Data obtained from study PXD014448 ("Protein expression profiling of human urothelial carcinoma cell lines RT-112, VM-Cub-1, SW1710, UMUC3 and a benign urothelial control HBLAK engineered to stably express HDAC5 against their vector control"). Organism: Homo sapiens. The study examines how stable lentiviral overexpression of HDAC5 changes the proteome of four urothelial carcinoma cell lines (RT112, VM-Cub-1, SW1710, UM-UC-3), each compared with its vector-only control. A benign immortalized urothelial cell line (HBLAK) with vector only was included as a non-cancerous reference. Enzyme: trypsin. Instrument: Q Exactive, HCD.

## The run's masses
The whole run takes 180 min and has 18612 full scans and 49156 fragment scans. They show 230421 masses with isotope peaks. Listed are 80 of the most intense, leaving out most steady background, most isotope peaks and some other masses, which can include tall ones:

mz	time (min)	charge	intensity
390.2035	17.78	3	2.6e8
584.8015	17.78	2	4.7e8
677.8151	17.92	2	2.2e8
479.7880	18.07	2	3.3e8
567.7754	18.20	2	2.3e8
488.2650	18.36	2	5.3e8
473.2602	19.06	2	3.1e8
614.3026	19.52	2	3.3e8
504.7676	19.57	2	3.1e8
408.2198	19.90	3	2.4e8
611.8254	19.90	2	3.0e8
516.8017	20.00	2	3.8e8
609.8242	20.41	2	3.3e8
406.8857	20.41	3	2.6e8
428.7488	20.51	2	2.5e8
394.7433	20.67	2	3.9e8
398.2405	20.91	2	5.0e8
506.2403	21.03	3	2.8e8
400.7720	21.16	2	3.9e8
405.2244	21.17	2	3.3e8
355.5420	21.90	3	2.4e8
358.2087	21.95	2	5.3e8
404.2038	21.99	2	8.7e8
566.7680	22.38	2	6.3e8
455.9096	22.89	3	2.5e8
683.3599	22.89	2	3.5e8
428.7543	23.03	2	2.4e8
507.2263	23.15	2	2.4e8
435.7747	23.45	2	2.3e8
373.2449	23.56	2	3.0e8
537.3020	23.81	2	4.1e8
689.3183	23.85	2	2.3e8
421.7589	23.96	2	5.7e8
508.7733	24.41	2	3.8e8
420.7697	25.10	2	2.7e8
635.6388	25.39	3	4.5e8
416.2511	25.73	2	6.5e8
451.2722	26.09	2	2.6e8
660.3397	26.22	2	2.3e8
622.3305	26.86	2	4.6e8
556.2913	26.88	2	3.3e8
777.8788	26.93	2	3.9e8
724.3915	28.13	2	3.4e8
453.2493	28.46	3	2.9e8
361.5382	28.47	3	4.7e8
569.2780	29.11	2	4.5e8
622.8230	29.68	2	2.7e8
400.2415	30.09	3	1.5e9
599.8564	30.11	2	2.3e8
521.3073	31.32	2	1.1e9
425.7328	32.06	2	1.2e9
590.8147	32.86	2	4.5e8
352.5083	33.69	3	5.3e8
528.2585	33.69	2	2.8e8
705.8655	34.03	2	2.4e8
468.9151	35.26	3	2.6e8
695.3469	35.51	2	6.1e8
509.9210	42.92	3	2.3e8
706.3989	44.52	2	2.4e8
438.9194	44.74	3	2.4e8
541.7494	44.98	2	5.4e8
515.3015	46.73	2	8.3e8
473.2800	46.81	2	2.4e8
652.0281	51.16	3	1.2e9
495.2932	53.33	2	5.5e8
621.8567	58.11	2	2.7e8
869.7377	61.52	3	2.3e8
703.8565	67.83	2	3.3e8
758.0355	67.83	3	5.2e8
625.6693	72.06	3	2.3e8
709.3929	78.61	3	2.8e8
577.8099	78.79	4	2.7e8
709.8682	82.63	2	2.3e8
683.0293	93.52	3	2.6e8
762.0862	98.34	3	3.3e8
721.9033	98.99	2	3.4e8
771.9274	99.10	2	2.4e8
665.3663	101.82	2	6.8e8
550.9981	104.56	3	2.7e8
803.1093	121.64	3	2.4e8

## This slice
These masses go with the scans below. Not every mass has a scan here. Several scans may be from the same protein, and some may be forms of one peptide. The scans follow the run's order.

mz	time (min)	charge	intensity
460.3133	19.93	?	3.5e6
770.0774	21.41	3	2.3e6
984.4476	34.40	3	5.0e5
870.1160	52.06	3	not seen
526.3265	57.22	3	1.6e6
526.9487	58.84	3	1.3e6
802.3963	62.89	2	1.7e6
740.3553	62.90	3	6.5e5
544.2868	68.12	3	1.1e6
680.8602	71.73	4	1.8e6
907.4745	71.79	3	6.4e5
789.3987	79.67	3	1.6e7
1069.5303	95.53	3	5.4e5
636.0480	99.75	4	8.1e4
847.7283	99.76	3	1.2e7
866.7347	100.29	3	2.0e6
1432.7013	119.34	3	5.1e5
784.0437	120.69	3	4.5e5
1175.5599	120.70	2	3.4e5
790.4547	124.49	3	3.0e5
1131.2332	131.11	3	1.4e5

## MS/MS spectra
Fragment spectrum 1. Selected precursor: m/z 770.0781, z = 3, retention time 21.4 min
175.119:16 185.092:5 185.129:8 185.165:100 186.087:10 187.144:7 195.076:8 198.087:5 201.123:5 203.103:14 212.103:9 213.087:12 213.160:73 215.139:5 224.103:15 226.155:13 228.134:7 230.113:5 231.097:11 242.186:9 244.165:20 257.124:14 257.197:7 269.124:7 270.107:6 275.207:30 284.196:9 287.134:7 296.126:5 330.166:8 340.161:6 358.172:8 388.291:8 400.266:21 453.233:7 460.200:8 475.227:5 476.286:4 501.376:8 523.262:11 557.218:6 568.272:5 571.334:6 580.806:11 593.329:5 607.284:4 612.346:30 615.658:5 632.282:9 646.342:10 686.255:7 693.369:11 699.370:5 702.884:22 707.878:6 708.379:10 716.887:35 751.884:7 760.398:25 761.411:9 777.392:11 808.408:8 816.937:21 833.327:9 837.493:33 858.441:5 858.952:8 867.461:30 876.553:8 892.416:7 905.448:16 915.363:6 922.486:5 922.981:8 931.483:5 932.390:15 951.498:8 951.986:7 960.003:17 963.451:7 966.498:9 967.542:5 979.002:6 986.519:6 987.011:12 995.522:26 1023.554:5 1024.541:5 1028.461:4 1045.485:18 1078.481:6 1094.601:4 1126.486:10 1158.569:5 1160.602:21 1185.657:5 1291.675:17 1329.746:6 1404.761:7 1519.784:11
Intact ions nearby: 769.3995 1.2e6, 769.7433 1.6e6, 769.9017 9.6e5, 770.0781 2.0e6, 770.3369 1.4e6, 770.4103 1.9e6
Proposed sequence: LRNM[Oxidation]TDFRLAGLDITDATLR (90%)
Peaks accounted for:
mz,ion
175.119,y1+
646.342,b11++
702.884,b12++
751.884,b13-NH3++
760.398,b13++
816.937,b14++
858.952,b15-NH3++
867.461,b15++
951.498,b17-H2O++
951.986,b17-NH3++
1291.675,b11+
1404.761,b12+
1519.784,b13+

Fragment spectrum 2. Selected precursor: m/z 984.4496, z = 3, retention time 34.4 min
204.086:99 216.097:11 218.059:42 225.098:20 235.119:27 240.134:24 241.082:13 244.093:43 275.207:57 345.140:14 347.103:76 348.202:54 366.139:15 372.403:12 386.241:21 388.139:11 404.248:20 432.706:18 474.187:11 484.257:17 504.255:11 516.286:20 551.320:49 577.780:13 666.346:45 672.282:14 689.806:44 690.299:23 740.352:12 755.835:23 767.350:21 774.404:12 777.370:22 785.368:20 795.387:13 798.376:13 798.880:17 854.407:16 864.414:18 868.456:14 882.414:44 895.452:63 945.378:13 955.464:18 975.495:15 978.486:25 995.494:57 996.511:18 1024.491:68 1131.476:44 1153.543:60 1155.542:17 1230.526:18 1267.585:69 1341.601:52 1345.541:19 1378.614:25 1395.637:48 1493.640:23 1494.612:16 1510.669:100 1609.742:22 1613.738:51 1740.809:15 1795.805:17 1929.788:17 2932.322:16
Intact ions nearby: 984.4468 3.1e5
Proposed sequence: LPHSVTC[Carbamidomethyl]SLC[Carbamidomethyl]GEVDQNEETQDFEKK isolated at M+1 (99%)
Peaks accounted for:
mz,ion
216.097,DQ-CO internal
218.059,C[Carbamidomethyl]G internal
225.098,HS internal
235.119,PH internal
244.093,DQ internal
275.207,y2+
345.140,TQD internal
347.103,C[Carbamidomethyl]GE internal
348.202,b3+
386.241,y3-H2O+
404.248,y3+
432.706,b8-H2O++
474.187,NEET internal
516.286,b5-H2O+
551.320,y4+
666.346,y5+
689.806,y11-NH3++
755.835,y12++
777.370,b7-H2O+
795.387,b7+
864.414,b8-H2O+
882.414,b8+
895.452,y7+
995.494,b9+
1024.491,y8+
1153.543,y9+
1155.542,b10+
1267.585,y10+
1341.601,b12+
1378.614,y11-NH3+
1395.637,y11+
1493.640,y12-NH3+
1510.669,y12+
1609.742,y13+
1795.805,y15+

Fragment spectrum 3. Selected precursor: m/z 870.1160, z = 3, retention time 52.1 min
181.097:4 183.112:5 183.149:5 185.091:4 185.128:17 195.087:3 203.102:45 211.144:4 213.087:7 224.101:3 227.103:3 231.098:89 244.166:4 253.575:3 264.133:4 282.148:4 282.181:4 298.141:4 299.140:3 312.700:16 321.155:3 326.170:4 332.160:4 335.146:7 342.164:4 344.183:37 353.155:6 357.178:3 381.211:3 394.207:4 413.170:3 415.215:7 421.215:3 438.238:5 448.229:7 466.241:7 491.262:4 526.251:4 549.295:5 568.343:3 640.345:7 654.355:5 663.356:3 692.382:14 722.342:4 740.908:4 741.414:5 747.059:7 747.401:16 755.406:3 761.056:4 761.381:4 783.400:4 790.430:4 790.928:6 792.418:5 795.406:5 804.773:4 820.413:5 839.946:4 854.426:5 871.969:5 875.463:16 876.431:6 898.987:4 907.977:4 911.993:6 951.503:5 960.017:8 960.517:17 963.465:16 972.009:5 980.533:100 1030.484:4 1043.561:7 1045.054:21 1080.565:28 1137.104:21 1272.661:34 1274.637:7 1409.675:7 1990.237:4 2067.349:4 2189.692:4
Proposed sequence: GEVVEGDPDKVLRMLYVWALC[Carbamidomethyl]R isolated at M+3 (50%) or none of these (50%)
Peaks accounted for:
mz,ion
335.146,y2+
394.207,y6-NH3++
448.229,y3+
740.908,y11++
741.414,y11++ iso1
790.430,y12++
790.928,y12++ iso1
911.993,y14++
951.503,y15-H2O++
960.517,y15++
1080.565,y8+
1274.637,y21++

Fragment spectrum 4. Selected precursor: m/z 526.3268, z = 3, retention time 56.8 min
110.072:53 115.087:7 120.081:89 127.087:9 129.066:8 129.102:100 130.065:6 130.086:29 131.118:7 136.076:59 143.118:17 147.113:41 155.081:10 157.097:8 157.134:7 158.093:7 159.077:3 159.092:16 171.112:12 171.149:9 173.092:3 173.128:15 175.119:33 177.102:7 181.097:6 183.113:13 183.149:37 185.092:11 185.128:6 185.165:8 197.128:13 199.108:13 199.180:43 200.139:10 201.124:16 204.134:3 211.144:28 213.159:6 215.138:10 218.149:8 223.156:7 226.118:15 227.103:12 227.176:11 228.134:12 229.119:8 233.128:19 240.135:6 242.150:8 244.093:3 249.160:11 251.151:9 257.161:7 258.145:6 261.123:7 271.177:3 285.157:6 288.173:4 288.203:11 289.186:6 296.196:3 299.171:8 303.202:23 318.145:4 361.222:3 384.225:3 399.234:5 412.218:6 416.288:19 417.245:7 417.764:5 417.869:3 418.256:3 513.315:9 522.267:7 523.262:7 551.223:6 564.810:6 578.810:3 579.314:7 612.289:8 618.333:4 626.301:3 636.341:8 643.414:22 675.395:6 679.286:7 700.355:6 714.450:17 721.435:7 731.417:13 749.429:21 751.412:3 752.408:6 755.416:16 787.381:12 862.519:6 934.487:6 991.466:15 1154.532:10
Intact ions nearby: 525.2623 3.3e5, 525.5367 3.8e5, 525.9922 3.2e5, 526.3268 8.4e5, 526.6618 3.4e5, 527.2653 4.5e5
Proposed sequence: no confident match

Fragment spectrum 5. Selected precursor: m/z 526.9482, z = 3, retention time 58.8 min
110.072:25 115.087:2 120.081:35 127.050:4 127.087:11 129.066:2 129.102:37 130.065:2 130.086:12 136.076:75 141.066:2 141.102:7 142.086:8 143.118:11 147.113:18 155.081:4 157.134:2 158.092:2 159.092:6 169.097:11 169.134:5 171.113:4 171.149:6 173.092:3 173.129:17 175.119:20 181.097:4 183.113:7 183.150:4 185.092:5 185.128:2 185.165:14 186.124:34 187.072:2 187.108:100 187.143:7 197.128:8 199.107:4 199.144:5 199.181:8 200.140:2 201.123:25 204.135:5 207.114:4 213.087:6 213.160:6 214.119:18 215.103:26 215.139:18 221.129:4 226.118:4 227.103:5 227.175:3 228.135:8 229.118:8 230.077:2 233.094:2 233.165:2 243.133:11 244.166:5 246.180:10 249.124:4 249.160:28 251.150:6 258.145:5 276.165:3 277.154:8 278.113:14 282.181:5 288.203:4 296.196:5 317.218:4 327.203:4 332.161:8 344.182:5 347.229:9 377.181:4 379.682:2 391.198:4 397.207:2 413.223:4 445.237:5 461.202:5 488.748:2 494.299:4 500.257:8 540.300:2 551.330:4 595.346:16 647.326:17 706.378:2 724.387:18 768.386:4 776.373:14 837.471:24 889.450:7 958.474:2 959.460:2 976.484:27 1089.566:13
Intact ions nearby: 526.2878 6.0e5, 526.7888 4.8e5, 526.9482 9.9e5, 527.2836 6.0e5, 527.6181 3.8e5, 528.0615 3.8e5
Proposed sequence: LYNVISLEFSHTR (99%)
Peaks accounted for:
mz,ion
110.072,Imm-H
120.081,Imm-F
136.076,Imm-Y
158.092,y1-NH3+
175.119,y1+
207.114,y3++
249.160,a2+
276.165,y2+
277.154,b2+
327.203,NVI internal
377.181,YNV internal
379.682,y6-H2O++
391.198,b3+
413.223,y3+
445.237,y7++
488.748,y8++
500.257,y4+
647.326,y5+
776.373,y6+
889.450,y7+
958.474,y8-H2O+
959.460,y8-NH3+
976.484,y8+
1089.566,y9+
Probable second peptide in the scan: DVLETFTVK, charge 2, m/z 526.29; its peaks: y1+ 147.113, b2+ 215.103, y2+ 246.180, y3+ 347.229, y4+ 494.299, y5+ 595.346, y6+ 724.387, y7+ 837.471

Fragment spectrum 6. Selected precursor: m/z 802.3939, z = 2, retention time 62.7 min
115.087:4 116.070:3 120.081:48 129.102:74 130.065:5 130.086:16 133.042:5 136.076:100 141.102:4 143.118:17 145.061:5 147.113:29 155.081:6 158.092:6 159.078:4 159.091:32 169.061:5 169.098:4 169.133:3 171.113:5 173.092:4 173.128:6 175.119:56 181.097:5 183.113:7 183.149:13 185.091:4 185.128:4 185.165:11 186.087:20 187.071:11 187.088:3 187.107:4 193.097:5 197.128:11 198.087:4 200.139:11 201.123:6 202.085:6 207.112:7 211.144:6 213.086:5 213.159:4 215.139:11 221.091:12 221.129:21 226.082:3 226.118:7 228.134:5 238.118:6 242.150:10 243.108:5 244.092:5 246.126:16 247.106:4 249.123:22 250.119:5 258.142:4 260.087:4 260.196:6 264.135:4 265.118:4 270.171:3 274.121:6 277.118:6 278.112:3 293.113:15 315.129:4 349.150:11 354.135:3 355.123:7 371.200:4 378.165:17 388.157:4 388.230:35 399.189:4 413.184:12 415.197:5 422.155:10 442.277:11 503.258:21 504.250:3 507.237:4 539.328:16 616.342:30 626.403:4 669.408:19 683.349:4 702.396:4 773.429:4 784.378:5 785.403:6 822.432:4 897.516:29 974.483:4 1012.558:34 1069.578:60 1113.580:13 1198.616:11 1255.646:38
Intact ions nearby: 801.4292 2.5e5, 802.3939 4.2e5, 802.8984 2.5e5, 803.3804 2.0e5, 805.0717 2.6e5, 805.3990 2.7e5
Proposed sequence: YGQGEGPIWLDNVR (99%)
Peaks accounted for:
mz,ion
136.076,Imm-Y
158.092,y1-NH3+
159.091,Imm-W
175.119,y1+
193.097,a2+
221.091,b2+
226.082,GEG-H2O internal
243.108,GQG internal
244.092,GEG internal
315.129,QGE internal
349.150,b3+
371.200,y3-NH3+
388.157,b4-H2O+
388.230,y3+
415.197,WLD internal
503.258,y4+
616.342,y5+
683.349,y12-H2O++
1012.558,y8+
1069.578,y9+
1198.616,y10+
1255.646,y11+

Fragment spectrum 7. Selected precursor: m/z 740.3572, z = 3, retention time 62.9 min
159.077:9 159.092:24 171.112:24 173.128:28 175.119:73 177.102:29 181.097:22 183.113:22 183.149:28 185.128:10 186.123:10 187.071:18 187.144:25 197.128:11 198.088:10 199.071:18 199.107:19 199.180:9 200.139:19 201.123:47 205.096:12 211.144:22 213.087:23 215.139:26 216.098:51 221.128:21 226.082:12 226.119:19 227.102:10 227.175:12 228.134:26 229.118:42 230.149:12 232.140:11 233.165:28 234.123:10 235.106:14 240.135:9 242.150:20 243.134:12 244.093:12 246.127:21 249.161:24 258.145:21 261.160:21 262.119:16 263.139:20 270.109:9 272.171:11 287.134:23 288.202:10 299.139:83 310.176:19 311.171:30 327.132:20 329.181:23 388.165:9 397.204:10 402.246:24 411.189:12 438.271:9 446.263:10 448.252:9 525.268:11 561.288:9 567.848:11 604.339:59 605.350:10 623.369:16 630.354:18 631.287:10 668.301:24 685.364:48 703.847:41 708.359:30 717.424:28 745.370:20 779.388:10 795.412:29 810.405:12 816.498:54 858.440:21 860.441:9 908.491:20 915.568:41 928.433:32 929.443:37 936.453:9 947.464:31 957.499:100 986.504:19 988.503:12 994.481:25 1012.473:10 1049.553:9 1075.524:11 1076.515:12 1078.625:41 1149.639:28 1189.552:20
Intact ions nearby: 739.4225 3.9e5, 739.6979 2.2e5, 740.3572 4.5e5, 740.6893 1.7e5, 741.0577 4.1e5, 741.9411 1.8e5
Proposed sequence: YYC[Carbamidomethyl]LNVPLRDGIDDQSYK (90%)
Peaks accounted for:
mz,ion
199.107,y3++
263.139,y4++
299.139,a2+
310.176,y2+
327.132,b2+
397.204,y3+
525.268,y4+
703.847,y12++
810.405,y14++
858.440,y15-NH3++

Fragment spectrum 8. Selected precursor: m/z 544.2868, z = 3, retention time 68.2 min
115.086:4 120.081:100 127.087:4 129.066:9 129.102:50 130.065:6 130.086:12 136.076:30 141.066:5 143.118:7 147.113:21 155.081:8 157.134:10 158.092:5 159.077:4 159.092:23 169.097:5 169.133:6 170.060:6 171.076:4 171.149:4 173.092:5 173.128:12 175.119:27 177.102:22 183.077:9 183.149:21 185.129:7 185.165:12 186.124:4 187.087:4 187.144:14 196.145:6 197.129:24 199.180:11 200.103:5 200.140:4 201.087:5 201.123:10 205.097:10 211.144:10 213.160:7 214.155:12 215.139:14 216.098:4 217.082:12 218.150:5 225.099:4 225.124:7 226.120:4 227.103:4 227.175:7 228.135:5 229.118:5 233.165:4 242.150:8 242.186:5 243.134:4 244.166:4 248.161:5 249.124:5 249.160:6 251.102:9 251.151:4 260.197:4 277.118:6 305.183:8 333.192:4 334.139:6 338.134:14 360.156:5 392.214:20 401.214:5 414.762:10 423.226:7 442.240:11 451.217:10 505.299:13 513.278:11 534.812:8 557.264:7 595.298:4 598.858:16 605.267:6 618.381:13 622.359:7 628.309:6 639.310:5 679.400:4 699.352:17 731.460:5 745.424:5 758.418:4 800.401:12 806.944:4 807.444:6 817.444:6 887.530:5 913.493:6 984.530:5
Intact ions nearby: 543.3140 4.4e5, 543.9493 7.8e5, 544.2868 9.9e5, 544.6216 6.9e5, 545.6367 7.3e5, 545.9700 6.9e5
Proposed sequence: QLGFEAALTWAHSAK isolated at M+1 (99%)
Peaks accounted for:
mz,ion
120.081,Imm-F
129.102,y1-H2O+
130.086,y1-NH3+
147.113,y1+
159.092,Imm-W
200.140,y2-H2O+
201.123,y2-NH3+
214.155,a2+
218.150,y2+
225.124,b2-NH3+
242.150,b2+
305.183,y3+
334.139,GFE internal
442.240,y4+
513.278,y5+
557.264,b5-H2O+
628.309,b6-H2O+
699.352,y6+
800.401,y7+
913.493,y8+
984.530,y9+

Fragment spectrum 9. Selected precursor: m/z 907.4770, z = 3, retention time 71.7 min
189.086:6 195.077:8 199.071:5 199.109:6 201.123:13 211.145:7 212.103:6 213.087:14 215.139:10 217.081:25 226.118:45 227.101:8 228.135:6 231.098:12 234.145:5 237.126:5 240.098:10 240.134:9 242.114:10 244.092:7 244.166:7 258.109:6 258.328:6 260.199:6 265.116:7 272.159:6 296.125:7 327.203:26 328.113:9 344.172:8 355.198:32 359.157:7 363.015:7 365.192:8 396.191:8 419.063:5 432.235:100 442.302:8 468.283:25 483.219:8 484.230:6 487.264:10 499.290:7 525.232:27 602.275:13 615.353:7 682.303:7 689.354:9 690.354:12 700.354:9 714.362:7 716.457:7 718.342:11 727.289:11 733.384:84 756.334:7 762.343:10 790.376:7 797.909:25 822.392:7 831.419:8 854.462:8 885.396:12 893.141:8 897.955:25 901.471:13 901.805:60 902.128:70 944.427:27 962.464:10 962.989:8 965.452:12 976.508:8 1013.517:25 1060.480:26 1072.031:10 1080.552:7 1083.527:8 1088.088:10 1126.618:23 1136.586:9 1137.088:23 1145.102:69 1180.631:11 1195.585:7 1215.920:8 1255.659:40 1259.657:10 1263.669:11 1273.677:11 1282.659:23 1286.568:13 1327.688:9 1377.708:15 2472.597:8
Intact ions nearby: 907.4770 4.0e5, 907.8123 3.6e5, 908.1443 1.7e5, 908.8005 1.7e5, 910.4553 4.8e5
Proposed sequence: RLTAIIEEAEEAPGARPQLQDAWR (90%)
Peaks accounted for:
mz,ion
215.139,LT internal
226.118,PQ internal
244.092,QD internal
344.172,y2-NH3+
432.235,y3+
499.290,b9++
689.354,y12-NH3++
733.384,y13++
797.909,y14++
854.462,b16++
897.955,y16++
901.471,precursor-H2O+++
901.805,precursor-NH3+++
962.464,y17++
1013.517,y8+
1083.527,y19++
1126.618,b10+
1136.586,b21-NH3++
1137.088,b21-NH3++ iso1
1145.102,b21++
1180.631,b22++
1255.659,b11+
1273.677,b23++
1282.659,y23++
1377.708,y12-NH3+

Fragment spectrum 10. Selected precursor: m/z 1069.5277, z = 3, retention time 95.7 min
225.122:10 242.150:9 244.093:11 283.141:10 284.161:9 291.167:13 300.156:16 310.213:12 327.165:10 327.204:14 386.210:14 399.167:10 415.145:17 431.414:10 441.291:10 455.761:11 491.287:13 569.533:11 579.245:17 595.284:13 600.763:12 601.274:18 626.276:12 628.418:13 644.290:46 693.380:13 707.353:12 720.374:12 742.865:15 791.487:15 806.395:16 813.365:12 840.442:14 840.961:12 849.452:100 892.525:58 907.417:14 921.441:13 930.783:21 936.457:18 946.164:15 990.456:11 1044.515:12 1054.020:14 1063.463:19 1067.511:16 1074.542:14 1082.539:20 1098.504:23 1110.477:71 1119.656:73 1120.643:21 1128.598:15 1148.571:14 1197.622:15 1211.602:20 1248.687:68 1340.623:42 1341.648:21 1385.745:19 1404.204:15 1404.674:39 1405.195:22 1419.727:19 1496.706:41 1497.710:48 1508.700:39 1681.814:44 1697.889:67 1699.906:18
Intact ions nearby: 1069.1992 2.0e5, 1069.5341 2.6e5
Proposed sequence: no reliable match

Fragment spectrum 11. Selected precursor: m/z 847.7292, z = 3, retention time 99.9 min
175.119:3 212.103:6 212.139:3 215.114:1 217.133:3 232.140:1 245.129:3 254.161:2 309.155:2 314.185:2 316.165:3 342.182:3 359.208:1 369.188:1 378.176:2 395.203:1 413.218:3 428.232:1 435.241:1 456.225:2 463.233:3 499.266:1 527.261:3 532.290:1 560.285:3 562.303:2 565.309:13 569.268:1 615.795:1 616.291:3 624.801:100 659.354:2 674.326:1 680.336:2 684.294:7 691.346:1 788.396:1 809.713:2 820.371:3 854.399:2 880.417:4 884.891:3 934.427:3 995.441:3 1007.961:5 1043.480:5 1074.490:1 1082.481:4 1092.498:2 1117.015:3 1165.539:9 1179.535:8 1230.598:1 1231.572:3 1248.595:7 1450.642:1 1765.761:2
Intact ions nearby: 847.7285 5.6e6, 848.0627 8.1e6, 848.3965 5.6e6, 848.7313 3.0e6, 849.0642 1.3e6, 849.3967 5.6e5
Proposed sequence: GGPPFAFVEFEDPRDAEDAVYGR (99%)
Peaks accounted for:
mz,ion
175.119,y1+
212.103,b3+
215.114,y2-NH3+
217.133,PF-CO internal
232.140,y2+
245.129,PF internal
254.161,PR internal
309.155,b4+
316.165,PFA internal
342.182,PPF internal
369.188,DPR internal
378.176,y3-NH3+
395.203,y3+
413.218,PPFA internal
428.232,a5+
456.225,b5+
463.233,PFAF internal
499.266,a6+
527.261,b6+
560.285,PPFAF internal
562.303,PFAFV internal
565.309,y5+
569.268,PRDAE internal
615.795,y11-H2O++
616.291,y11-NH3++
624.801,y11++
659.354,PPFAFV internal
674.326,b7+
680.336,y6+
684.294,PRDAED internal
691.346,PFAFVE internal
809.713,y21+++
820.371,y14++
880.417,y8+
884.891,y15++
934.427,y16++
995.441,y9+
1007.961,y17++
1043.480,y18++
1117.015,y19++
1165.539,y20++
1231.572,y11-NH3+
1248.595,y11+

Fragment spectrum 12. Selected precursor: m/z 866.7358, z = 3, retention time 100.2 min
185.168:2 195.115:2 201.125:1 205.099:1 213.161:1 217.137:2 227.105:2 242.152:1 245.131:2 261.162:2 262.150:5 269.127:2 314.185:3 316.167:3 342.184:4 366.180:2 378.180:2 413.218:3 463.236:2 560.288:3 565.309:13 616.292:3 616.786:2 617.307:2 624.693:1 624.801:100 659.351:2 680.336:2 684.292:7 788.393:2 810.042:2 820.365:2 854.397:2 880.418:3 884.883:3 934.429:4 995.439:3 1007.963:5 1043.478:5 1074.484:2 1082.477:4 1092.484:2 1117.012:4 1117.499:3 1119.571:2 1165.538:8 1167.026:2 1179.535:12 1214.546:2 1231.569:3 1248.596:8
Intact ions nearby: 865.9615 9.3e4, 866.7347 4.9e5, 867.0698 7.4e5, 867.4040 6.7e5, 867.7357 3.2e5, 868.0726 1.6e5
Compared with scan 11, the neutral mass is about 57.02 Da heavier. Recurring here: that scan's y11++, y14++, y15++, y16++, y17++, y18++, y19++ and y20++. Moved by the same mass: scan 11's b3+ to 269.127, b4+ to 366.180.
Proposed sequence: [Carbamidomethyl]-GGPPFAFVEFEDPRDAEDAVYGR (70%) or none of these (30%)
Peaks accounted for:
mz,ion
269.127,b3+
316.167,PFA internal
342.184,PPF internal
366.180,b4+
378.180,y3-NH3+
413.218,PPFA internal
463.236,PFAF internal
560.288,PPFAF internal
565.309,y5+
616.292,y11-NH3++
624.801,y11++
659.351,PPFAFV internal
680.336,y6+
684.292,PRDAED internal
820.365,y14++
880.418,y8+
884.883,y15++
934.429,y16++
995.439,y9+
1007.963,y17++
1043.478,y18++
1117.012,y19++
1165.538,y20++
1231.569,y11-NH3+
1248.596,y11+

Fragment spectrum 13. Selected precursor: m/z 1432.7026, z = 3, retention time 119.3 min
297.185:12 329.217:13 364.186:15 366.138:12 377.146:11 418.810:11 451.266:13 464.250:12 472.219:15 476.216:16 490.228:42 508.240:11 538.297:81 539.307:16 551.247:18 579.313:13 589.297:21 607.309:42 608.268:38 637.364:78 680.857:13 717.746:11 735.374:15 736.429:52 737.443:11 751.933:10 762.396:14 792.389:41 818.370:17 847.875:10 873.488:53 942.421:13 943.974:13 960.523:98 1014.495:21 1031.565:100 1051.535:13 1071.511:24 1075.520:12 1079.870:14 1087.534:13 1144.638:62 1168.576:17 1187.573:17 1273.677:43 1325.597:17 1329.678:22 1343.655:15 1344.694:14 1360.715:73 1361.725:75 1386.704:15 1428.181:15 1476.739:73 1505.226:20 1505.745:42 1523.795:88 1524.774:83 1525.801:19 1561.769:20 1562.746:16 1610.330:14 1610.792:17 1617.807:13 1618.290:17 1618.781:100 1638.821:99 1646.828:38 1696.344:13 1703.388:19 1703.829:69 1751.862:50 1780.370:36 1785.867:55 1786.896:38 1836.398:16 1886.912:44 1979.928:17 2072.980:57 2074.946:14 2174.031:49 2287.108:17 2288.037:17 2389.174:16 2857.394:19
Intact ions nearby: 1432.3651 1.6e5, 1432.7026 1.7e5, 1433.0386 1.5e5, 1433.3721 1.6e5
Proposed sequence: IMVM[Oxidation]ENVNKPQLWNIFNQVTMHSQDVRHHRFC[Carbamidomethyl]LR isolated at M+2 (20%) or IM[Oxidation]VMENVNKPQLWNIFNQVTMHSQDVRHHRFC[Carbamidomethyl]LR isolated at M+2 (10%) or IM[Oxidation]VMENVNKPQLWN[Deamidated]IFNQVTMHSQDVRHHRFC[Carbamidomethyl]LR isolated at M+1 (5%) or IM[Oxidation]VMENVNKPQLWNIFN[Deamidated]QVTMHSQDVRHHRFC[Carbamidomethyl]LR isolated at M+1 (5%) or none of these (60%)
Peaks accounted for (best match):
mz,ion
762.396,y11++
1075.520,b9+
1505.745,y11-H2O+
1523.795,y11+
1561.769,y24++
1610.330,y25++
1610.792,y12+
1703.829,b28++
1979.928,y15+

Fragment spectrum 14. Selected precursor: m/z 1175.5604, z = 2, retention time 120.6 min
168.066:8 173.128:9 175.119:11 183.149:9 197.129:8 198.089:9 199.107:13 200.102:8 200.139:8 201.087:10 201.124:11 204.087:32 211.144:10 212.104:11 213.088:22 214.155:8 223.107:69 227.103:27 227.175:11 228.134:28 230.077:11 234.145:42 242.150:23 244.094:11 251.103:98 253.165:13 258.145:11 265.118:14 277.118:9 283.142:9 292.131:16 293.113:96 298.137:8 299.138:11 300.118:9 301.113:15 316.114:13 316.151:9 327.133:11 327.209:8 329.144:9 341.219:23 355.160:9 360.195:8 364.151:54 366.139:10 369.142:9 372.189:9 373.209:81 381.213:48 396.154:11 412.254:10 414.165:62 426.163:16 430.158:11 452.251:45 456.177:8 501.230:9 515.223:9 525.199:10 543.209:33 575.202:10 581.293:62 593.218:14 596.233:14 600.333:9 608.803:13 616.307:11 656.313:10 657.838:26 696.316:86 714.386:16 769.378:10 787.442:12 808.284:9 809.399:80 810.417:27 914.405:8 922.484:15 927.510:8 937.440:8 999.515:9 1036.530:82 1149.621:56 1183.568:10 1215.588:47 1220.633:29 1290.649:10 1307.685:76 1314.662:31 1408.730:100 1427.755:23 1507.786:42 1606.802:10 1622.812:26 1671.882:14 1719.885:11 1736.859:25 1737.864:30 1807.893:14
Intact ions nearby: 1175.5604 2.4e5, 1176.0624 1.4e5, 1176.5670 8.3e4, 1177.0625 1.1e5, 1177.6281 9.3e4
Proposed sequence: SYYEANDVTSAINIIDEAFSK (99%)
Peaks accounted for:
mz,ion
173.128,VT-CO internal
200.139,IN-CO internal
201.087,EA internal
201.124,VT internal
223.107,a2+
227.175,II internal
228.134,IN internal
230.077,ND internal
234.145,y2+
251.103,b2+
265.118,YE-CO internal
293.113,YE internal
298.137,DVT-H2O internal
299.138,YY-CO internal
301.113,AND internal
316.114,DEA internal
316.151,DVT internal
327.133,YY internal
329.144,NDV internal
341.219,INI internal
364.151,YEA internal
373.209,TSAI internal
381.213,y3+
396.154,b3-H2O+
412.254,AINI internal
414.165,b3+
430.158,EAND internal
452.251,y4+
456.177,YYE internal
525.199,b4-H2O+
543.209,b4+
581.293,y5+
596.233,b5-H2O+
696.316,y6+
809.399,y7+
922.484,y8+
1036.530,y9+
1149.621,y10+
1220.633,y11+
1290.649,y12-NH3+
1307.685,y12+
1408.730,y13+
1507.786,y14+
1622.812,y15+
1736.859,y16+
1737.864,y16+ iso1
1807.893,y17+

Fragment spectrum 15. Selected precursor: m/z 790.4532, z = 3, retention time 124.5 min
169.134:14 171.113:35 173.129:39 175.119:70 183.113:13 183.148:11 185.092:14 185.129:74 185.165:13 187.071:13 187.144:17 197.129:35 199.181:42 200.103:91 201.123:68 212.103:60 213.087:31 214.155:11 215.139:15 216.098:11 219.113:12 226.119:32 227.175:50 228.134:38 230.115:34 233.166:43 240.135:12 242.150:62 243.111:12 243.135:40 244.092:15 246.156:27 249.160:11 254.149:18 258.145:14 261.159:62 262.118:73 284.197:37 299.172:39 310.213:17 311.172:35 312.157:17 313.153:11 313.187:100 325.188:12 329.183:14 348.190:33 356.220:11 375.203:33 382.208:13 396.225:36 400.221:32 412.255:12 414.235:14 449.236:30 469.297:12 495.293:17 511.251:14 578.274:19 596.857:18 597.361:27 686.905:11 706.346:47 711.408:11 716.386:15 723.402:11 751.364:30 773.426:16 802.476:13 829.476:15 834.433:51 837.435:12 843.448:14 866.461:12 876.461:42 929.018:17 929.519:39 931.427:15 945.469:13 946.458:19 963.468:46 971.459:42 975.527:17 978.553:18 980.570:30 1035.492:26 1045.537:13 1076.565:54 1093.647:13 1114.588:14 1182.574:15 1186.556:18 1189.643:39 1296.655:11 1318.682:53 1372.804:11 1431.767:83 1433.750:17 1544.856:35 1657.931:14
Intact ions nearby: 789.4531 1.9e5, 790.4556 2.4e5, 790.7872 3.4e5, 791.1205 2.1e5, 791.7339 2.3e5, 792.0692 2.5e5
Proposed sequence: ALQTVAQLILELIEKQETSNK (90%)
Peaks accounted for:
mz,ion
185.129,b2+
261.159,y2+
299.172,VAQ internal
311.172,QTV-H2O internal
313.187,b3+
329.183,QTV internal
348.190,y3+
356.220,ILE internal
396.225,b4-H2O+
400.221,QTVA internal
412.255,VAQL internal
414.235,b4+
449.236,y4+
495.293,b5-H2O+
578.274,y5+
706.346,y6+
716.386,y12++
829.476,y14++
834.433,y7+
929.018,y16++
945.469,y8-H2O+
946.458,y8-NH3+
963.468,y8+
978.553,y17++
1076.565,y9+
1189.643,y10+
1318.682,y11+
1431.767,y12+
1544.856,y13+
1657.931,y14+

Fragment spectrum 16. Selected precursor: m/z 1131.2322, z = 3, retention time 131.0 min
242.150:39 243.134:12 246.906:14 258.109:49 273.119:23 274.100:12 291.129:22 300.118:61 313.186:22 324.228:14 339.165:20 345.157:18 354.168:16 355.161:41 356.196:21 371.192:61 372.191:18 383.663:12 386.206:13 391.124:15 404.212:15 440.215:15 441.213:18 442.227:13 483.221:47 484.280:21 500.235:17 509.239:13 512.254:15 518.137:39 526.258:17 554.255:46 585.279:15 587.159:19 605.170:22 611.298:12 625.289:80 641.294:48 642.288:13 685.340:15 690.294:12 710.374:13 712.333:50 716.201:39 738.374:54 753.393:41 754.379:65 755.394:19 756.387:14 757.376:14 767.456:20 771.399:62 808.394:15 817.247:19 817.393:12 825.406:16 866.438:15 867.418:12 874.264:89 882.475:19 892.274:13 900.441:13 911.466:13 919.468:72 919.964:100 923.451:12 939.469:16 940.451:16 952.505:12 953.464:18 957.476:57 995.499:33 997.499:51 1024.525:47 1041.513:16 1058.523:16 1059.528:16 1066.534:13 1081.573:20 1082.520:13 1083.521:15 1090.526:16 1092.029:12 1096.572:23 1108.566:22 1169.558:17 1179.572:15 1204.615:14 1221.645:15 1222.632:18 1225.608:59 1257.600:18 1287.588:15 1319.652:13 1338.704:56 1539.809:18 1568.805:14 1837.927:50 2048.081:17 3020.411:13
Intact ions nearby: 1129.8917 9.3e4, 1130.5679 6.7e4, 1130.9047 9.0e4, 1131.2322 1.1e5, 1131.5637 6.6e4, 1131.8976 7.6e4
Proposed sequence: C[Pyro-carbamidomethyl]VC[Carbamidomethyl]DSETGLLLLPLPSDTVLEVDDHTAVALR (40%) or none of these (60%)
Peaks accounted for:
mz,ion
242.150,AVA internal
300.118,PSD internal
324.228,LLP internal
500.235,PSDTV internal
518.137,b4+
587.159,b5-H2O+
605.170,b5+
710.374,y13-H2O++
716.201,b6-H2O+
767.456,y7+
817.247,b7-H2O+
874.264,b8-H2O+
882.475,y8+
892.274,b8+
919.468,y17++
919.964,y17++ iso1
997.499,y9+
1024.525,y19++
1096.572,y10+
1225.608,y11+
1338.704,y12+
1837.927,y17+
2048.081,y19+

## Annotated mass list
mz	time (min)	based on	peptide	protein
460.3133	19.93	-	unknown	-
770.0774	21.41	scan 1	LRNM[Oxidation]TDFRLAGLDITDATLR	KDM2A
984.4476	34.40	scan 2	LPHSVTC[Carbamidomethyl]SLC[Carbamidomethyl]GEVDQNEETQDFEKK isolated at M+1	KDM2A
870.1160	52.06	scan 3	GEVVEGDPDKVLRMLYVWALC[Carbamidomethyl]R isolated at M+3 (only a guess)	TIMM44, if the peptide is right
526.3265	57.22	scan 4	unknown	-
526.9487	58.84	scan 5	LYNVISLEFSHTR	KDM2A
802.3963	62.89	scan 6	YGQGEGPIWLDNVR	LOXL4
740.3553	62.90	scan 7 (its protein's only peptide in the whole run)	YYC[Carbamidomethyl]LNVPLRDGIDDQSYK	HDAC3 (rests on one peptide)
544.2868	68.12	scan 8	QLGFEAALTWAHSAK isolated at M+1	LOXL4
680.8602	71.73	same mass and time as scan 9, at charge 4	RLTAIIEEAEEAPGARPQLQDAWR	EPPK1
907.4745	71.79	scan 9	RLTAIIEEAEEAPGARPQLQDAWR	EPPK1
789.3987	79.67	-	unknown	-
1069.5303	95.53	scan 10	unknown	-
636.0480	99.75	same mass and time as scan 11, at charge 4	GGPPFAFVEFEDPRDAEDAVYGR	SRSF1
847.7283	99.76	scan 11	GGPPFAFVEFEDPRDAEDAVYGR	SRSF1
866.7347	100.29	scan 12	[Carbamidomethyl]-GGPPFAFVEFEDPRDAEDAVYGR (uncertain)	SRSF1, if the peptide is right
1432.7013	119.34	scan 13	IMVM[Oxidation]ENVNKPQLWNIFNQVTMHSQDVRHHRFC[Carbamidomethyl]LR isolated at M+2 (only a guess)	GTF3C3, if the peptide is right
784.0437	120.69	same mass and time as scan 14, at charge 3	SYYEANDVTSAINIIDEAFSK	GTF3C3
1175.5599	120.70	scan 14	SYYEANDVTSAINIIDEAFSK	GTF3C3
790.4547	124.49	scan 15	ALQTVAQLILELIEKQETSNK	EPPK1
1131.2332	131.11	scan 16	C[Pyro-carbamidomethyl]VC[Carbamidomethyl]DSETGLLLLPLPSDTVLEVDDHTAVALR (only a guess)	EPPK1, if the peptide is right

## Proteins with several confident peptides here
- Scans 1, 2 and 5: 3 peptides of Lysine-specific demethylase 2A (KDM2A, Q9Y2K7). These scans cover residues 140-152, 614-638 and 1038-1057 of its 1162 residues.
- Scans 6 and 8: 2 peptides of Lysyl oxidase homolog 4 (LOXL4, Q96JB6). These scans cover residues 73-101 of its 756 residues.
- Scans 9 and 15: 2 peptides of Epiplakin (EPPK1, P58107). These scans cover residues 2150-2170 and 2570-2593 of its 5088 residues. Scan 16 may belong here too.